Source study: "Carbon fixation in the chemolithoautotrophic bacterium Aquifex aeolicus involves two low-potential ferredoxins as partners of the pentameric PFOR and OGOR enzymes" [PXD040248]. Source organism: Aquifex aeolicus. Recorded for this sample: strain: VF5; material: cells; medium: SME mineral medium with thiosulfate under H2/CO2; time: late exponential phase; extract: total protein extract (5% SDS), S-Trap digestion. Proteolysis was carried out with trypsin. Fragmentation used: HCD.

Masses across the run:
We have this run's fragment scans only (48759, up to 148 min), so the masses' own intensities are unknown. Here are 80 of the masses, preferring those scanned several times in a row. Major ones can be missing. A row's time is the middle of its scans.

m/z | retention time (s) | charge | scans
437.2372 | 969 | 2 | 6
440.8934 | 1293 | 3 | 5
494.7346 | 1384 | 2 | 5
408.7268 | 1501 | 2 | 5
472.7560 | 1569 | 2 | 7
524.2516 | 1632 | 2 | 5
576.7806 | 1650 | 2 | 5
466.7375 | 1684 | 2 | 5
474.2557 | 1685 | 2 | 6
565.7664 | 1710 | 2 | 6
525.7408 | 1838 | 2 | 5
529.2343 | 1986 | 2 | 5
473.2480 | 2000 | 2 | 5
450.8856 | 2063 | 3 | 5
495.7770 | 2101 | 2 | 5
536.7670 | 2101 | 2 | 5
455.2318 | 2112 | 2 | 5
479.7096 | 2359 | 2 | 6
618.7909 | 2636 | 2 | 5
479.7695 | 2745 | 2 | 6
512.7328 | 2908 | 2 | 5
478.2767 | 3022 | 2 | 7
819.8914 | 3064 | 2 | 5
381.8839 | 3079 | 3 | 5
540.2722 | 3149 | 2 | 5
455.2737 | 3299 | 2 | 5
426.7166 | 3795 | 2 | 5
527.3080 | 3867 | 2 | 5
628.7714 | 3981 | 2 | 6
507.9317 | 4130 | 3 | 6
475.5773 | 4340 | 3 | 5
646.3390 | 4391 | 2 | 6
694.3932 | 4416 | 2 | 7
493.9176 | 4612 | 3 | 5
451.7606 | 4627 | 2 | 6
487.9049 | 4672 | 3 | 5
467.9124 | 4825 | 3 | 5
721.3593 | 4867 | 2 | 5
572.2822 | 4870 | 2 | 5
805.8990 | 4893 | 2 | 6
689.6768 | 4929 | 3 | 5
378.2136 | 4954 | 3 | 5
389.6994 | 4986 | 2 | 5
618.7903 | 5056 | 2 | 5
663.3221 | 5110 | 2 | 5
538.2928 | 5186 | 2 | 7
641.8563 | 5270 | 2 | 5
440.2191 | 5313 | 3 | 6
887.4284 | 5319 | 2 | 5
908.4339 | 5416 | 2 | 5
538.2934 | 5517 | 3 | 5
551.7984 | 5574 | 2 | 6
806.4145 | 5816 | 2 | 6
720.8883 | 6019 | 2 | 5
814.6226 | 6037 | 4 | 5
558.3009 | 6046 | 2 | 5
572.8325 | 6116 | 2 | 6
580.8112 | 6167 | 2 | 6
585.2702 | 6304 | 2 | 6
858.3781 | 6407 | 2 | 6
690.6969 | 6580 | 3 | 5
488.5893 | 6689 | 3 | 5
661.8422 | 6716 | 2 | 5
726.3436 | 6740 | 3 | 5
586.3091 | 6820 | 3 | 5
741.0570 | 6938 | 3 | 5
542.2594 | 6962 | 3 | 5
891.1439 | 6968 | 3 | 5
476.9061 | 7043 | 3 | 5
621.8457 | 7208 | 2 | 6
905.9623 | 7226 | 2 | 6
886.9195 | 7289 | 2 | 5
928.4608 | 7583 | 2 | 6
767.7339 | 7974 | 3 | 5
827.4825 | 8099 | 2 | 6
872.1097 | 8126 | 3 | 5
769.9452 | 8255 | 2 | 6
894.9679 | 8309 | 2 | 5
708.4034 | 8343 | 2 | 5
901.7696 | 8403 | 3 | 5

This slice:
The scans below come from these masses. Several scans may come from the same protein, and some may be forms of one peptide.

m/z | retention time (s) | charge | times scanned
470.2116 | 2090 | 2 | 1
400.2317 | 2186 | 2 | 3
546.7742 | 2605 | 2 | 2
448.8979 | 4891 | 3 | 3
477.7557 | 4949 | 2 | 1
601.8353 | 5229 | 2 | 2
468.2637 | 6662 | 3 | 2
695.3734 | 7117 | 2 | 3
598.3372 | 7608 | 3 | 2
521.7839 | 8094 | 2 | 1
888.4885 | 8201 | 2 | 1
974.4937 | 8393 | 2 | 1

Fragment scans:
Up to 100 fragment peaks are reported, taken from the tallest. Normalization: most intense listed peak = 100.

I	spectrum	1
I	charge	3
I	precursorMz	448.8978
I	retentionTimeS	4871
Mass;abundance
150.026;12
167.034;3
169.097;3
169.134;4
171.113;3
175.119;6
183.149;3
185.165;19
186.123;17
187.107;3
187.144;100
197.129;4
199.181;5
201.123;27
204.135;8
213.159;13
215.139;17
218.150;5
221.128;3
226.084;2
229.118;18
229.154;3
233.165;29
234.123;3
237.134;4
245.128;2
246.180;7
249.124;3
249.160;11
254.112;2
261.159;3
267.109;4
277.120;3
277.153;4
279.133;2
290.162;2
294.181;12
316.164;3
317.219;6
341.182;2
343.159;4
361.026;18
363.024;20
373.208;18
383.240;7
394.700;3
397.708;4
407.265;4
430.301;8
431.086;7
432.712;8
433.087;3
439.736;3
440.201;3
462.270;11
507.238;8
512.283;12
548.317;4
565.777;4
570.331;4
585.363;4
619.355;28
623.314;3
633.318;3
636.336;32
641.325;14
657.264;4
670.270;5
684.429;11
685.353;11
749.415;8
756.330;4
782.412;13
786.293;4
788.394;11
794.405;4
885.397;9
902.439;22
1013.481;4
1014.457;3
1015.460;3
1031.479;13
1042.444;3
Possible peptides:
1) TIVENFEEHVK - confident, 99%
Fragment assignments: 187.144 [a2], 902.439 [y7], 215.139 [b2], 641.325 [y5], 1031.479 [y8], 512.283 [y4], 788.394 [y6], 507.238 [y8-18(2+)], 246.180 [y2], 383.240 [y3], 197.129 [b2-18], 343.159 [internal VEN], 565.777 [y9(2+)], 623.314 [y5-18], 1015.460 [y8-17 M+1], 394.700 [y6(2+)], 229.154 [y2-17], 1014.457 [y8-17]

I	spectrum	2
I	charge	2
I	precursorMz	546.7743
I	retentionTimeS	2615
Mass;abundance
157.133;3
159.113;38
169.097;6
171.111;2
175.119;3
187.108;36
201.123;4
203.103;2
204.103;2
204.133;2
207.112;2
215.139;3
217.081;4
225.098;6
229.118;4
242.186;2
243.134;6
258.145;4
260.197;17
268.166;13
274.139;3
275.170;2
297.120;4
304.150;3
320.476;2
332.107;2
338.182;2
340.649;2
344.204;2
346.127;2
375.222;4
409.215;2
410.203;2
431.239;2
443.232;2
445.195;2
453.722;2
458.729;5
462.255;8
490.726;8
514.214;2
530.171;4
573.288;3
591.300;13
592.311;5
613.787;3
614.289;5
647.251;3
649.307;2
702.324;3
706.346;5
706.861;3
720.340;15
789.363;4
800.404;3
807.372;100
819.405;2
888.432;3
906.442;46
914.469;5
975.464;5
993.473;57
Possible peptides:
1) VSVSEESDLK - confident, 99%
Fragment assignments: 807.372 [y7], 993.473 [y9], 906.442 [y8], 159.113 [a2], 187.108 [b2], 260.197 [y2], 720.340 [y6], 591.300 [y5], 268.166 [b3-18], 462.255 [y4], 169.097 [b2-18], 975.464 [y9-18], 229.118 [internal DL], 375.222 [y3], 789.363 [y7-18], 217.081 [internal SE], 201.123 [internal DL-28], 274.139 [internal SVS], 573.288 [y5-18], 702.324 [y6-18], 888.432 [y8-18], 332.107 [internal ESD], 242.186 [y2-18], 453.722 [y8(2+)], 346.127 [internal SEE], 445.195 [internal VSEE]

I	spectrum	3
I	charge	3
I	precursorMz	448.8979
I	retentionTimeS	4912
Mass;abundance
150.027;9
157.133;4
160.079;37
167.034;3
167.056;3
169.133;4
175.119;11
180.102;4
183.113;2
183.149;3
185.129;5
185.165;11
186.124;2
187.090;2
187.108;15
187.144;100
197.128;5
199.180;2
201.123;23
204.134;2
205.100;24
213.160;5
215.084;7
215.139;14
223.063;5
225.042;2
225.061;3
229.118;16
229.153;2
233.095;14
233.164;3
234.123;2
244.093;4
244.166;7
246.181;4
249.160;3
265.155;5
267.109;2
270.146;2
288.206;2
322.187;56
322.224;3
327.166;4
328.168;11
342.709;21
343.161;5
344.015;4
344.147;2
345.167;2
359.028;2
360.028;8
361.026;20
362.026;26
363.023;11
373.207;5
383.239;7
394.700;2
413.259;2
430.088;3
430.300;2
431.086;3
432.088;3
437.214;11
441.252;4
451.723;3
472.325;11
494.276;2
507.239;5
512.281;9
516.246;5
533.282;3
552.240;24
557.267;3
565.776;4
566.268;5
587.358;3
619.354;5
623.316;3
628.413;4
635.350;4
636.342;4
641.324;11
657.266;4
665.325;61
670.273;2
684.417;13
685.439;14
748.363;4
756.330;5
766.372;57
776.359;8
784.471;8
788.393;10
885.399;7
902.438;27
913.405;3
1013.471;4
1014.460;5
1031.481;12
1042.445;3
The same precursor as scan 1. Recurring here: scan 1's y3, y4, y5, y6, y6(2+), y7, y8 and y9(2+).
Possible peptides:
1) TIVENFEEHVK - confident, 99%
Fragment assignments: 187.144 [a2], 902.438 [y7], 215.139 [b2], 1031.481 [y8], 641.324 [y5], 788.393 [y6], 512.281 [y4], 383.239 [y3], 197.128 [b2-18], 507.239 [y8-18(2+)], 1014.460 [y8-17], 516.246 [y8(2+)], 343.161 [internal VEN], 246.181 [y2], 565.776 [y9(2+)], 1013.471 [y8-18], 623.316 [y5-18], 451.723 [y7(2+)], 557.267 [y9-17(2+)], 229.153 [y2-17], 394.700 [y6(2+)], 494.276 [y4-18]

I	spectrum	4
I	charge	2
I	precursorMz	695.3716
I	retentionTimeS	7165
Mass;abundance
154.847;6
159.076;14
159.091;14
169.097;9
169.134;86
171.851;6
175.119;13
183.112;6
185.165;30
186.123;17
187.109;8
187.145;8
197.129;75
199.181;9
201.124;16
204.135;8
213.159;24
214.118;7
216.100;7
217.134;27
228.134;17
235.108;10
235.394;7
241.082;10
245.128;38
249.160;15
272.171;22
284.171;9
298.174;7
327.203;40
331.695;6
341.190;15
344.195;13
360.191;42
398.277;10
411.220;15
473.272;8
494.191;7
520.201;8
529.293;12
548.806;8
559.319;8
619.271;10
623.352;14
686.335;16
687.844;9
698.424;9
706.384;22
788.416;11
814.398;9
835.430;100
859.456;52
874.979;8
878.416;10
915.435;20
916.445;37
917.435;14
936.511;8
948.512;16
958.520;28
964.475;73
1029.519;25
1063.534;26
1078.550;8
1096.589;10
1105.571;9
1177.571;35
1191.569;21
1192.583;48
Possible peptides:
1) VLNVEEFSSIPR - confident, 99%
Fragment assignments: 835.430 [y7], 964.475 [y8], 327.203 [b3], 1177.571 [y10], 185.165 [a2], 1063.534 [y9], 213.159 [b2], 706.384 [y6], 272.171 [y2], 175.119 [y1], 814.398 [b7-17], 559.319 [y5], 298.174 [internal SIP]

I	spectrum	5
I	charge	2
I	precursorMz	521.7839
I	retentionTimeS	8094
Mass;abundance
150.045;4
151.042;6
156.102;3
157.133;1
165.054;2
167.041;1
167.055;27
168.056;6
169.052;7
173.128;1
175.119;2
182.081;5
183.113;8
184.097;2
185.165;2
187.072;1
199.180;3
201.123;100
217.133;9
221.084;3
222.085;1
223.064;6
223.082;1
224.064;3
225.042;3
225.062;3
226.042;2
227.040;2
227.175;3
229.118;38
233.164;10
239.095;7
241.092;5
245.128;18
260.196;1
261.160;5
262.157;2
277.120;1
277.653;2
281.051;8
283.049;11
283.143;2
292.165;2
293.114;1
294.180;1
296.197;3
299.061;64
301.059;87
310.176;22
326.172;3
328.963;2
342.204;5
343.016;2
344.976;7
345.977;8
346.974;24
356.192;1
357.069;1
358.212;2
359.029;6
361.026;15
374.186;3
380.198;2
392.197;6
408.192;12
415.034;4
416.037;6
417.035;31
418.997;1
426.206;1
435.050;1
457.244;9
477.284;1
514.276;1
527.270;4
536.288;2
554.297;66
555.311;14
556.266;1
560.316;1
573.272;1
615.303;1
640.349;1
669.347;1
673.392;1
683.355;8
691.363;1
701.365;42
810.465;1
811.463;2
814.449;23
Possible peptides:
1) DLIFPFYK - confident, 99%
Fragment assignments: 201.123 [a2], 554.297 [y4], 701.365 [y5], 229.118 [b2], 814.449 [y6], 310.176 [y2], 408.192 [internal PFY], 457.244 [y3], 392.197 [internal FPF], 342.204 [b3], 536.288 [y4-18], 292.165 [y2-18], 358.212 [internal IFP], 277.653 [y4(2+)]

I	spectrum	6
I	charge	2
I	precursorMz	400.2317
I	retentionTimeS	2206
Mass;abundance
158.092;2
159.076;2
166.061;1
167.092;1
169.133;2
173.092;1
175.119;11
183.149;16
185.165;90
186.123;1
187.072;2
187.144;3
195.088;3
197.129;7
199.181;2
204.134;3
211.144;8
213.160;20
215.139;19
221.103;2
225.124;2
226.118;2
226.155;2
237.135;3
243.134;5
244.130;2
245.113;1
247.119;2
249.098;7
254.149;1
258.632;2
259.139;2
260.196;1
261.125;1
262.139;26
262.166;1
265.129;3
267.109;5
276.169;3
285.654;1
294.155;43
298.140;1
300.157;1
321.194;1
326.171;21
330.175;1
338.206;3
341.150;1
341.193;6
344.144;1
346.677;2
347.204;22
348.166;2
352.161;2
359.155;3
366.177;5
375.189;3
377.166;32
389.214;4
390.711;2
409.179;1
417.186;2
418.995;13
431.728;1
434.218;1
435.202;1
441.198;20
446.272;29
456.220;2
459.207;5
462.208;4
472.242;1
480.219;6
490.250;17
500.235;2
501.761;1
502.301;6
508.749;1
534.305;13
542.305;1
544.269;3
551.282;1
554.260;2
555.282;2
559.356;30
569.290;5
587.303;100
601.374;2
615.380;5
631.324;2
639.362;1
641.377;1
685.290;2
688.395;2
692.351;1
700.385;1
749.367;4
Possible peptides:
1) VIPIDDK - confident, 99%
Fragment assignments: 587.303 [y5], 185.165 [a2], 294.155 [y5(2+)], 377.166 [y3], 262.139 [y2], 326.171 [internal PID], 441.198 [internal PIDD], 213.160 [b2], 490.250 [y4], 183.149 [internal IP-28], 211.144 [internal IP], 569.290 [y5-18], 359.155 [y3-18], 244.130 [y2-18], 700.385 [y6], 344.144 [internal IDD], 472.242 [y4-18], 245.113 [y2-17]

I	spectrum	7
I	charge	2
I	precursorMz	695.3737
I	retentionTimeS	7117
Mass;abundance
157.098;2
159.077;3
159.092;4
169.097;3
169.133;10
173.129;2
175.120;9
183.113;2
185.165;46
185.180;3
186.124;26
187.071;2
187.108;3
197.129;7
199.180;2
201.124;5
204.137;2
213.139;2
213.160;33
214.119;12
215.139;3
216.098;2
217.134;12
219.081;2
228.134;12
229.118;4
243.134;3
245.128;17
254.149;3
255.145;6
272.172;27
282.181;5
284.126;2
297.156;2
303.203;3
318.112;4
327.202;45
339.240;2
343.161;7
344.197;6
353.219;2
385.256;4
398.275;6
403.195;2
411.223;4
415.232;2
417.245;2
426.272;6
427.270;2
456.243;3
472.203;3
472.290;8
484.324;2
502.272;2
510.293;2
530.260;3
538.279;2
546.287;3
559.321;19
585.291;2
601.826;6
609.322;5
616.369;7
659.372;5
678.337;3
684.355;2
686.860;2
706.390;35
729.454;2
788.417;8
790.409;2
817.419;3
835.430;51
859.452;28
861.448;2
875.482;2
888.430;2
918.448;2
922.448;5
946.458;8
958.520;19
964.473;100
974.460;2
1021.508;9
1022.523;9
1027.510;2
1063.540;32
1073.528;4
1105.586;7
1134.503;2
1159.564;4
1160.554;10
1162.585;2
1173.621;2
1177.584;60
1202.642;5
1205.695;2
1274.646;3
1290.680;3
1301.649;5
Same precursor as scan 4. Recurring here: that scan's y1, y2, y5, y6, y7, y8, y9 and y10.
Possible peptides:
1) VLNVEEFSSIPR - confident, 99%
Fragment assignments: 964.473 [y8], 1177.584 [y10], 835.430 [y7], 185.165 [a2], 327.202 [b3], 706.390 [y6], 213.160 [b2], 1063.540 [y9], 272.172 [y2], 186.124 [internal NV-28], 559.321 [y5], 214.119 [internal NV], 228.134 [internal LN], 1160.554 [y10-17], 175.120 [y1], 472.290 [y4], 946.458 [y8-18], 343.161 [internal NVE], 398.275 [a4], 426.272 [b4], 255.145 [y2-17], 201.124 [internal SI], 385.256 [y3], 1159.564 [y10-18], 229.118 [internal VE], 472.203 [internal NVEE], 456.243 [internal LNVE], 817.419 [y7-18], 1290.680 [y11], 684.355 [b6], 918.448 [b8], 183.113 [internal SI-18], 686.860 [p-17(2+)], 173.129 [internal SI-28]

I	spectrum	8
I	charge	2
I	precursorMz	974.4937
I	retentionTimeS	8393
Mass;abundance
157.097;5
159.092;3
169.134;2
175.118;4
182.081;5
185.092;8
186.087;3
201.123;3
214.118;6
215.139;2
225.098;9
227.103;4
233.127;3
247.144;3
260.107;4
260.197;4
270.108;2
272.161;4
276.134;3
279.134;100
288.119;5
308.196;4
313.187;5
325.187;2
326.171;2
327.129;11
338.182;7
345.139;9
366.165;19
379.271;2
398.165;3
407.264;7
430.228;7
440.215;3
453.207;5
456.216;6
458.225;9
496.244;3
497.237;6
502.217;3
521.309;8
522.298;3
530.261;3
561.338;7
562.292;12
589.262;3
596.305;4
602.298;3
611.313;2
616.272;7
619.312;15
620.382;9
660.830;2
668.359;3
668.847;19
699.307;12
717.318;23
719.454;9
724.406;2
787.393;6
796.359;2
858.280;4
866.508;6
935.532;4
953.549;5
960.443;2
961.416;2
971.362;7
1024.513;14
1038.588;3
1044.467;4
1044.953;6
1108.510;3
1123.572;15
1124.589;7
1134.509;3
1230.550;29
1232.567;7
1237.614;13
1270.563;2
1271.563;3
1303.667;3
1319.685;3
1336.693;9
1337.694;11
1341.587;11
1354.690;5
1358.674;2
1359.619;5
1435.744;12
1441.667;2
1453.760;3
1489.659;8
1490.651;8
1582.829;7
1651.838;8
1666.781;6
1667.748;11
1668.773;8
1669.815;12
Possible peptides:
1) SHIDYTPPLVNVVFSPY - confident, 99%
Fragment assignments: 279.134 [y2], 717.318 [b6], 366.165 [y3], 668.847 [b12(2+)], 619.312 [b11(2+)], 1123.572 [b10], 1024.513 [b9], 1237.614 [b11], 562.292 [b10(2+)], 699.307 [b6-18], 1435.744 [b13], 1337.694 [b12 M+1], 1336.693 [b12], 225.098 [b2], 521.309 [internal PPLVN], 185.092 [internal SP], 1651.838 [b15-18], 407.264 [internal PPLV], 1582.829 [b14], 338.182 [b3], 616.272 [b5], 456.216 [b8(2+)], 214.118 [internal VN], 313.187 [internal VNV], 453.207 [b4], 157.097 [internal SP-28], 182.081 [y1], 308.196 [internal PPL], 247.144 [internal VF], 796.359 [b7-18]

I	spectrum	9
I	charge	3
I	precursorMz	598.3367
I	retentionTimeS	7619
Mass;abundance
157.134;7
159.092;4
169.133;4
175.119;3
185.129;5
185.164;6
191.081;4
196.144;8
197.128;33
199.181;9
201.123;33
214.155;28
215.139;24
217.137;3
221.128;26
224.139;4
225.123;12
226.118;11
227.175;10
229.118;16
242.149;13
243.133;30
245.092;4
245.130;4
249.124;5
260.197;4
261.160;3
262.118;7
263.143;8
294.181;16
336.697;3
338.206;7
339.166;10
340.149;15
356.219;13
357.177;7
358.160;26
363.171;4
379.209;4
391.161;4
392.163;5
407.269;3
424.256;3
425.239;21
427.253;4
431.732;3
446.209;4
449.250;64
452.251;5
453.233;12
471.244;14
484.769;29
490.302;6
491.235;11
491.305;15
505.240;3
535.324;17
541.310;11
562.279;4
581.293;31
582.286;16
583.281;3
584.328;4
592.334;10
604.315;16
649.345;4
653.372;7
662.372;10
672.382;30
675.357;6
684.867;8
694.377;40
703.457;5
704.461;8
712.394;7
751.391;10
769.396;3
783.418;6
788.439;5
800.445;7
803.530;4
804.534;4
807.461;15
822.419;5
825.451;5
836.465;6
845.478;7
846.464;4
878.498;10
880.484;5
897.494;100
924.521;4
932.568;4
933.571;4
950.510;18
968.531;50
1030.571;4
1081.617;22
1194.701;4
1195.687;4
Possible peptides:
1) QLDIEIIAPQHGAIFK - confident, 99%
Fragment assignments: 897.494 [y8], 449.250 [y8(2+)], 968.531 [y9], 694.377 [b6-18], 201.123 [internal LD-28], 581.293 [b5-18], 672.382 [y6], 243.133 [internal IE], 484.769 [y9(2+)], 214.155 [a2], 358.160 [internal DIE], 215.139 [internal IE-28], 1081.617 [y10], 535.324 [y5], 229.118 [internal LD], 294.181 [y2], 340.149 [b3-17], 807.461 [b7-18], 471.244 [internal LDIE], 356.219 [internal IEI], 242.149 [b2], 453.233 [b4-17], 225.123 [b2-17], 226.118 [internal PQ], 541.310 [y10(2+)], 491.235 [internal PQHGA], 339.166 [b3-18], 227.175 [internal II], 592.334 [p-18(3+)], 662.372 [y12(2+)], 878.498 [b8-18], 199.181 [internal II-28], 684.867 [b13-18(2+)], 653.372 [y12-18(2+)], 800.445 [y7], 712.394 [b6], 357.177 [b3], 338.206 [internal IEI-18], 157.134 [internal IA-28], 783.418 [y7-17], 452.251 [b4-18], 185.129 [internal IA], 1194.701 [y11], 224.139 [b2-18], 379.209 [internal HGAI], 649.345 [b12-18(2+)], 427.253 [internal EIIA], 336.697 [y6(2+)], 407.269 [y3], 261.160 [internal IF]

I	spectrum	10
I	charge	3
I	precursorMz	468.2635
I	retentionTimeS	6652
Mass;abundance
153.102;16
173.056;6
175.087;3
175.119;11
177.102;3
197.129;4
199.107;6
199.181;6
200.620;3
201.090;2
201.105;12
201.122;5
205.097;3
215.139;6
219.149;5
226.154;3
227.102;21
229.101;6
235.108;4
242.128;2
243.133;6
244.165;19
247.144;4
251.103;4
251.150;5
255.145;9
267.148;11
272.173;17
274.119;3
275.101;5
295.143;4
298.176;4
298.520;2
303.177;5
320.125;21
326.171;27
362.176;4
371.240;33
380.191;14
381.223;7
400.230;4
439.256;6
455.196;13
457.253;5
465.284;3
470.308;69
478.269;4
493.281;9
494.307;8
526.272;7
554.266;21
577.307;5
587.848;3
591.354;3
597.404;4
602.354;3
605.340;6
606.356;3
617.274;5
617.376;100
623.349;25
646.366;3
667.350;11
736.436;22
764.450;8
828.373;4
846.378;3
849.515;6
Possible peptides:
1) PMPEVLLEIHPK - confident, 99%
Fragment assignments: 326.171 [internal PEV], 623.349 [y5], 736.436 [y6], 554.266 [b5], 244.165 [y2], 380.191 [internal EIH], 455.196 [b4], 201.105 [a2], 667.350 [b6], 494.307 [y4], 381.223 [y3], 526.272 [a5], 605.340 [y5-18], 439.256 [internal PEVL], 229.101 [b2], 849.515 [y7], 303.177 [y5-18(2+)], 226.154 [y2-18], 587.848 [y10(2+)]

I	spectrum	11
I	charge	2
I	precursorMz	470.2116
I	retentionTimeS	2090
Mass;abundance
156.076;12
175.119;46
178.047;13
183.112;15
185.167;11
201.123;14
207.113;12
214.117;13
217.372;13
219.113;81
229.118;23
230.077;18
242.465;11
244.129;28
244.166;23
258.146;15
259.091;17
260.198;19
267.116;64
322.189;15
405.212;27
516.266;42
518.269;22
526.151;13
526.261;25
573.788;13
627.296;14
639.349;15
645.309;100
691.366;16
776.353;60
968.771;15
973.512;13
Possible peptides:
1) YMEGFHR - confident, 98%
Fragment assignments: 645.309 [y5], 267.116 [a2], 776.353 [y6], 175.119 [y1], 516.266 [y4], 627.296 [y5-18]

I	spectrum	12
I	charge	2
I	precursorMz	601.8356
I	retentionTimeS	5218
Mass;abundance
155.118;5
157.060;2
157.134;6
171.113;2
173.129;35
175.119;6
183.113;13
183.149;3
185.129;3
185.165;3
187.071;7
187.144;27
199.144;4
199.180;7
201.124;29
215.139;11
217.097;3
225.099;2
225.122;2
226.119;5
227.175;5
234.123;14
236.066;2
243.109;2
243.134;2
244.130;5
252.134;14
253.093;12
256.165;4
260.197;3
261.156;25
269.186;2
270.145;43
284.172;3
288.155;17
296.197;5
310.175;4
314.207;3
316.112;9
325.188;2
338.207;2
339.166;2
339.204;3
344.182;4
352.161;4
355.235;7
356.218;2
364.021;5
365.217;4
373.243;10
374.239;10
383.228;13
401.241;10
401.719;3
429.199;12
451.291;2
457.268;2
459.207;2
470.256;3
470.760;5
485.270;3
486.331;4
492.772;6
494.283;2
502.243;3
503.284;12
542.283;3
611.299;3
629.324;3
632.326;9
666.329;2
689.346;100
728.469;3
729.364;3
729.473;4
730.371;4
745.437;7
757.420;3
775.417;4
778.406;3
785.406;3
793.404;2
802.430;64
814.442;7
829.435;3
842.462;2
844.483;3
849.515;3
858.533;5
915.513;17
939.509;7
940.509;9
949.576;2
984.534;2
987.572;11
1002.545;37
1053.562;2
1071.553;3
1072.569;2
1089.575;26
Possible peptides:
1) LSSLLGEEINK - confident, 99%
Fragment assignments: 689.346 [y6], 802.430 [y7], 270.145 [b3-18], 1002.545 [y9], 173.129 [a2], 201.124 [b2], 1089.575 [y10], 261.156 [y2], 288.155 [b3], 915.513 [y8], 183.113 [b2-18], 383.228 [b4-18], 503.284 [y4], 429.199 [internal LGEE], 215.139 [internal EI-28], 373.243 [a4], 374.239 [y3], 401.241 [b4], 632.326 [y5], 316.112 [internal GEE], 199.180 [internal LL-28], 187.071 [internal GE], 492.772 [y9-18(2+)], 296.197 [internal SLL-18], 227.175 [internal LL], 244.130 [y2-17], 314.207 [internal SLL], 401.719 [y7(2+)], 829.435 [b8], 785.406 [y7-17], 485.270 [y4-18], 243.134 [internal EI], 171.113 [internal LG], 225.122 [internal EI-18], 984.534 [y9-18]

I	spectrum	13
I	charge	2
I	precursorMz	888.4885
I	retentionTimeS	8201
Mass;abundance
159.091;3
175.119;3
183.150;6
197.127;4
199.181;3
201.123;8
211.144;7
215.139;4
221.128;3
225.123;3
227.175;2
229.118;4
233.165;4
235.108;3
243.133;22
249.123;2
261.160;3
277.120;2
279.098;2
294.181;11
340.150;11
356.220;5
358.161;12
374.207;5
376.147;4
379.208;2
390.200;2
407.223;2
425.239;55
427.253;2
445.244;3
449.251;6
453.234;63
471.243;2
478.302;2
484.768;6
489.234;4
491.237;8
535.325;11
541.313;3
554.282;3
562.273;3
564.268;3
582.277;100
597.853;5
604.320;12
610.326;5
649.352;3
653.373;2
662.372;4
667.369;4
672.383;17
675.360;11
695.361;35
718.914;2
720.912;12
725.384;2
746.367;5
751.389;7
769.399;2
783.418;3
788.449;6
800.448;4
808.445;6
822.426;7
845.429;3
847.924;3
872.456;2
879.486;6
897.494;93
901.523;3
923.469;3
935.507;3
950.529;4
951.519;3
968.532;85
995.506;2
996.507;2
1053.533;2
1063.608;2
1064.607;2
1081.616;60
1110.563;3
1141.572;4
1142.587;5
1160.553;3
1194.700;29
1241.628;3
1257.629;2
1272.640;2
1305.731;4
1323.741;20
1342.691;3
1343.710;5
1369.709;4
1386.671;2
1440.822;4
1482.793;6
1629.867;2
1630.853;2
Relative to scan 9, the neutral mass is about 17.03 Da lighter. The peaks in common include that scan's y8, y8(2+), y9, y9(2+), y10, y10(2+), y11 and y12(2+). Shifted by that mass: that scan's b2 to 225.123, b3 to 340.150, b6 to 695.361.
Possible peptides:
1) [-17.0265]-QLDIEIIAPQHGAIFK - confident, 99%
Fragment assignments: 582.277 [b5], 897.494 [y8], 968.532 [y9], 453.234 [b4], 1081.616 [y10], 425.239 [a4], 695.361 [b6], 1194.700 [y11], 243.133 [internal IE], 1323.741 [y12], 672.383 [y6], 604.320 [internal PQHGAI], 358.161 [internal DIE], 340.150 [b3], 294.181 [y2], 535.325 [y5], 491.237 [internal PQHGA], 201.123 [internal LD-28], 879.486 [b8], 484.768 [y9(2+)], 449.251 [y8(2+)], 808.445 [b7], 1482.793 [b14], 356.220 [internal IEI], 597.853 [y11(2+)], 215.139 [internal IE-28], 1369.709 [b13], 662.372 [y12(2+)], 229.118 [internal LD], 667.369 [a6], 800.448 [y7], 197.127 [a2], 233.165 [internal IF-28], 1305.731 [y12-18], 261.160 [internal IF], 554.282 [a5], 199.181 [internal II-28], 225.123 [b2], 541.313 [y10(2+)], 783.418 [y7-17], 564.268 [b5-18], 227.175 [internal II], 427.253 [internal EIIA], 718.914 [y13(2+)], 471.243 [internal LDIE], 379.208 [internal HGAI], 653.373 [y12-18(2+)], 1629.867 [b15], 478.302 [y4]

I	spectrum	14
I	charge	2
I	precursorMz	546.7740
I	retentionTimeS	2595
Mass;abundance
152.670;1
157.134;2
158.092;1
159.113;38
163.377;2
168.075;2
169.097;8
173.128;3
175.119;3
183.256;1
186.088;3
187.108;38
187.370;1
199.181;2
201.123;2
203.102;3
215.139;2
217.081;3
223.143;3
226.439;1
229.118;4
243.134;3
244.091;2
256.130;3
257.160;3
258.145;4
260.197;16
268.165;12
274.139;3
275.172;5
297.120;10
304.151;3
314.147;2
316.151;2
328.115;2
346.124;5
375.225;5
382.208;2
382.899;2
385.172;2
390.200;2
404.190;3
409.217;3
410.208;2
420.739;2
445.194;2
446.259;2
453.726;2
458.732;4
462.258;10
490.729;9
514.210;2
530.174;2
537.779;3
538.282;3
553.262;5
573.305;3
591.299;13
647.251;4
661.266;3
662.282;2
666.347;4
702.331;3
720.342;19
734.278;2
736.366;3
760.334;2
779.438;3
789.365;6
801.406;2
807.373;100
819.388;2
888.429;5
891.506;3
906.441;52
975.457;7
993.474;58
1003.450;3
Same precursor as scan 2 and at about the same time. Recurring here: scan 2's y3, y4, y5, y6, y7, y8, y8(2+) and y9.
Possible peptides:
1) VSVSEESDLK - confident, 99%
Fragment assignments: 807.373 [y7], 993.474 [y9], 906.441 [y8], 187.108 [b2], 159.113 [a2], 720.342 [y6], 260.197 [y2], 591.299 [y5], 268.165 [b3-18], 462.258 [y4], 169.097 [b2-18], 975.457 [y9-18], 789.365 [y7-18], 346.124 [internal SEE], 888.429 [y8-18], 375.225 [y3], 229.118 [internal DL], 702.331 [y6-18], 274.139 [internal SVS], 404.190 [y7(2+)], 217.081 [internal SE], 256.130 [internal SVS-18], 328.115 [internal SEE-18], 201.123 [internal DL-28], 445.194 [internal VSEE], 453.726 [y8(2+)], 316.151 [internal VSE]

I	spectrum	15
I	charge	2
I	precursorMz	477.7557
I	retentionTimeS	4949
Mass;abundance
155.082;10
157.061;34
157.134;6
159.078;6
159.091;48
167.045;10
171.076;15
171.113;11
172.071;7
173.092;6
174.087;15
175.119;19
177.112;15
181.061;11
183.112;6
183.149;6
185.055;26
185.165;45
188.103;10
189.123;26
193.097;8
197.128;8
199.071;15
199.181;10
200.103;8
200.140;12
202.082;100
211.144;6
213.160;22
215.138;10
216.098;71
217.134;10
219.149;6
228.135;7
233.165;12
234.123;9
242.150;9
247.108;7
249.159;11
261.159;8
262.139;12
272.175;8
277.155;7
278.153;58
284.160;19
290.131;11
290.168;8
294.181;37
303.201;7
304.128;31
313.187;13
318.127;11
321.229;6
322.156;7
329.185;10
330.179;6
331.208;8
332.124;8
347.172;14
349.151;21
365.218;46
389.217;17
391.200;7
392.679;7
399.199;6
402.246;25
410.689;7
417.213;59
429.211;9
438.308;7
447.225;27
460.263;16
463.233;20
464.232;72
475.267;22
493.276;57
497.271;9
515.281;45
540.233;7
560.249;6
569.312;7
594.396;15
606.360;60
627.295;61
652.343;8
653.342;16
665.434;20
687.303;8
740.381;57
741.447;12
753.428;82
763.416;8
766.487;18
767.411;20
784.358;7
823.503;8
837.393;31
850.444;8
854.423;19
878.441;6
Possible peptides:
1) SNFIQAFK - confident, 99%
Fragment assignments: 202.082 [b2], 753.428 [y6], 606.360 [y5], 493.276 [y4], 365.218 [y3], 294.181 [y2], 185.055 [b2-17], 475.267 [y4-18], 349.151 [b3], 389.217 [internal FIQ], 174.087 [a2], 347.172 [internal QAF], 313.187 [internal IQA], 850.444 [y7-17], 332.124 [b3-17], 277.155 [y2-17]

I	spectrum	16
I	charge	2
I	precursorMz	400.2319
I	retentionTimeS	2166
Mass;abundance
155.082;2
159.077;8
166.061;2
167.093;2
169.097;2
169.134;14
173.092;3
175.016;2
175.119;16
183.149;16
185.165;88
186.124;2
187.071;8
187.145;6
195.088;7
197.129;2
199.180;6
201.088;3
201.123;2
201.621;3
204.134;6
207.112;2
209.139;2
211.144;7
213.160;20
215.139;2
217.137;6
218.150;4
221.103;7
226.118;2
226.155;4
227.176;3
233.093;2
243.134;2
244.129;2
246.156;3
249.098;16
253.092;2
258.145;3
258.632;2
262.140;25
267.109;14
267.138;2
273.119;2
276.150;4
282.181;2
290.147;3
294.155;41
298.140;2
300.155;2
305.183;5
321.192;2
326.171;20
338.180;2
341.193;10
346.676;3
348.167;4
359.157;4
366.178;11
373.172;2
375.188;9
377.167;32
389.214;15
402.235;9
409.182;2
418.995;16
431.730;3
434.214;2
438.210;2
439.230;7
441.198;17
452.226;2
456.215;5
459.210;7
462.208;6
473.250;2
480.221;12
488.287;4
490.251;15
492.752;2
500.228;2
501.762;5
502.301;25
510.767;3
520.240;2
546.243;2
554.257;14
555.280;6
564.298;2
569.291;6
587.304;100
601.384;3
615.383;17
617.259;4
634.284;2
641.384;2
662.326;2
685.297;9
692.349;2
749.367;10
Same precursor as scan 6. Recurring here: that scan's b2, y2, y3, y4, y5 and y5(2+).
Possible peptides:
1) VIPIDDK - confident, 98%
Fragment assignments: 587.304 [y5], 185.165 [a2], 294.155 [y5(2+)], 377.167 [y3], 262.140 [y2], 326.171 [internal PID], 213.160 [b2], 441.198 [internal PIDD], 490.251 [y4], 569.291 [y5-18], 359.157 [y3-18], 244.129 [y2-18]
Likely interfering peptide: EHVNVGTIGHVDHGK [z=4] - 204.134 [y2], 267.109 [b2], 341.193 [y3], 366.178 [b3], 480.221 [b4], 692.349 [y6], 749.367 [y7]

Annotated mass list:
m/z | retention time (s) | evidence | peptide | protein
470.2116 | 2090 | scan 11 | YMEGFHR | Metallo-beta-lactamase domain-containing protein (O67114)
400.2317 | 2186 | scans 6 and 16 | VIPIDDK | Metallo-beta-lactamase domain-containing protein (O67114)
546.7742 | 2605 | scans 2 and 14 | VSVSEESDLK | M23ase beta-sheet core domain-containing protein (O67629)
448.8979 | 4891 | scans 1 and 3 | TIVENFEEHVK | Metallo-beta-lactamase domain-containing protein (O67114)
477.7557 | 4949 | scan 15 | SNFIQAFK | M23ase beta-sheet core domain-containing protein (O67629)
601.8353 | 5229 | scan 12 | LSSLLGEEINK | M23ase beta-sheet core domain-containing protein (O67629)
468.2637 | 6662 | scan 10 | PMPEVLLEIHPK | M23ase beta-sheet core domain-containing protein (O67629)
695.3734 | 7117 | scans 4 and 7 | VLNVEEFSSIPR | M23ase beta-sheet core domain-containing protein (O67629)
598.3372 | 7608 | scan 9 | QLDIEIIAPQHGAIFK | Metallo-beta-lactamase domain-containing protein (O67114)
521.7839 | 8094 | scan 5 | DLIFPFYK | M23ase beta-sheet core domain-containing protein (O67629)
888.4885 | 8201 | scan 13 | [-17.0265]-QLDIEIIAPQHGAIFK | Metallo-beta-lactamase domain-containing protein (O67114)
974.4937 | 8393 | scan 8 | SHIDYTPPLVNVVFSPY | M23ase beta-sheet core domain-containing protein (O67629)

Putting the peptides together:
- Scans 1, 3, 6, 9, 11, 13 and 16: 4 peptides of Metallo-beta-lactamase domain-containing protein (aq_990, O67114). These scans cover residues 116-122, 171-188 and 206-221 of its 251 residues.
- Scans 2, 4, 5, 7, 8, 10, 12, 14 and 15: 7 peptides of M23ase beta-sheet core domain-containing protein (aq_1743, O67629). These scans cover residues 30-41, 76-87, 116-132, 144-153, 158-165 and 230-248 of its 425 residues.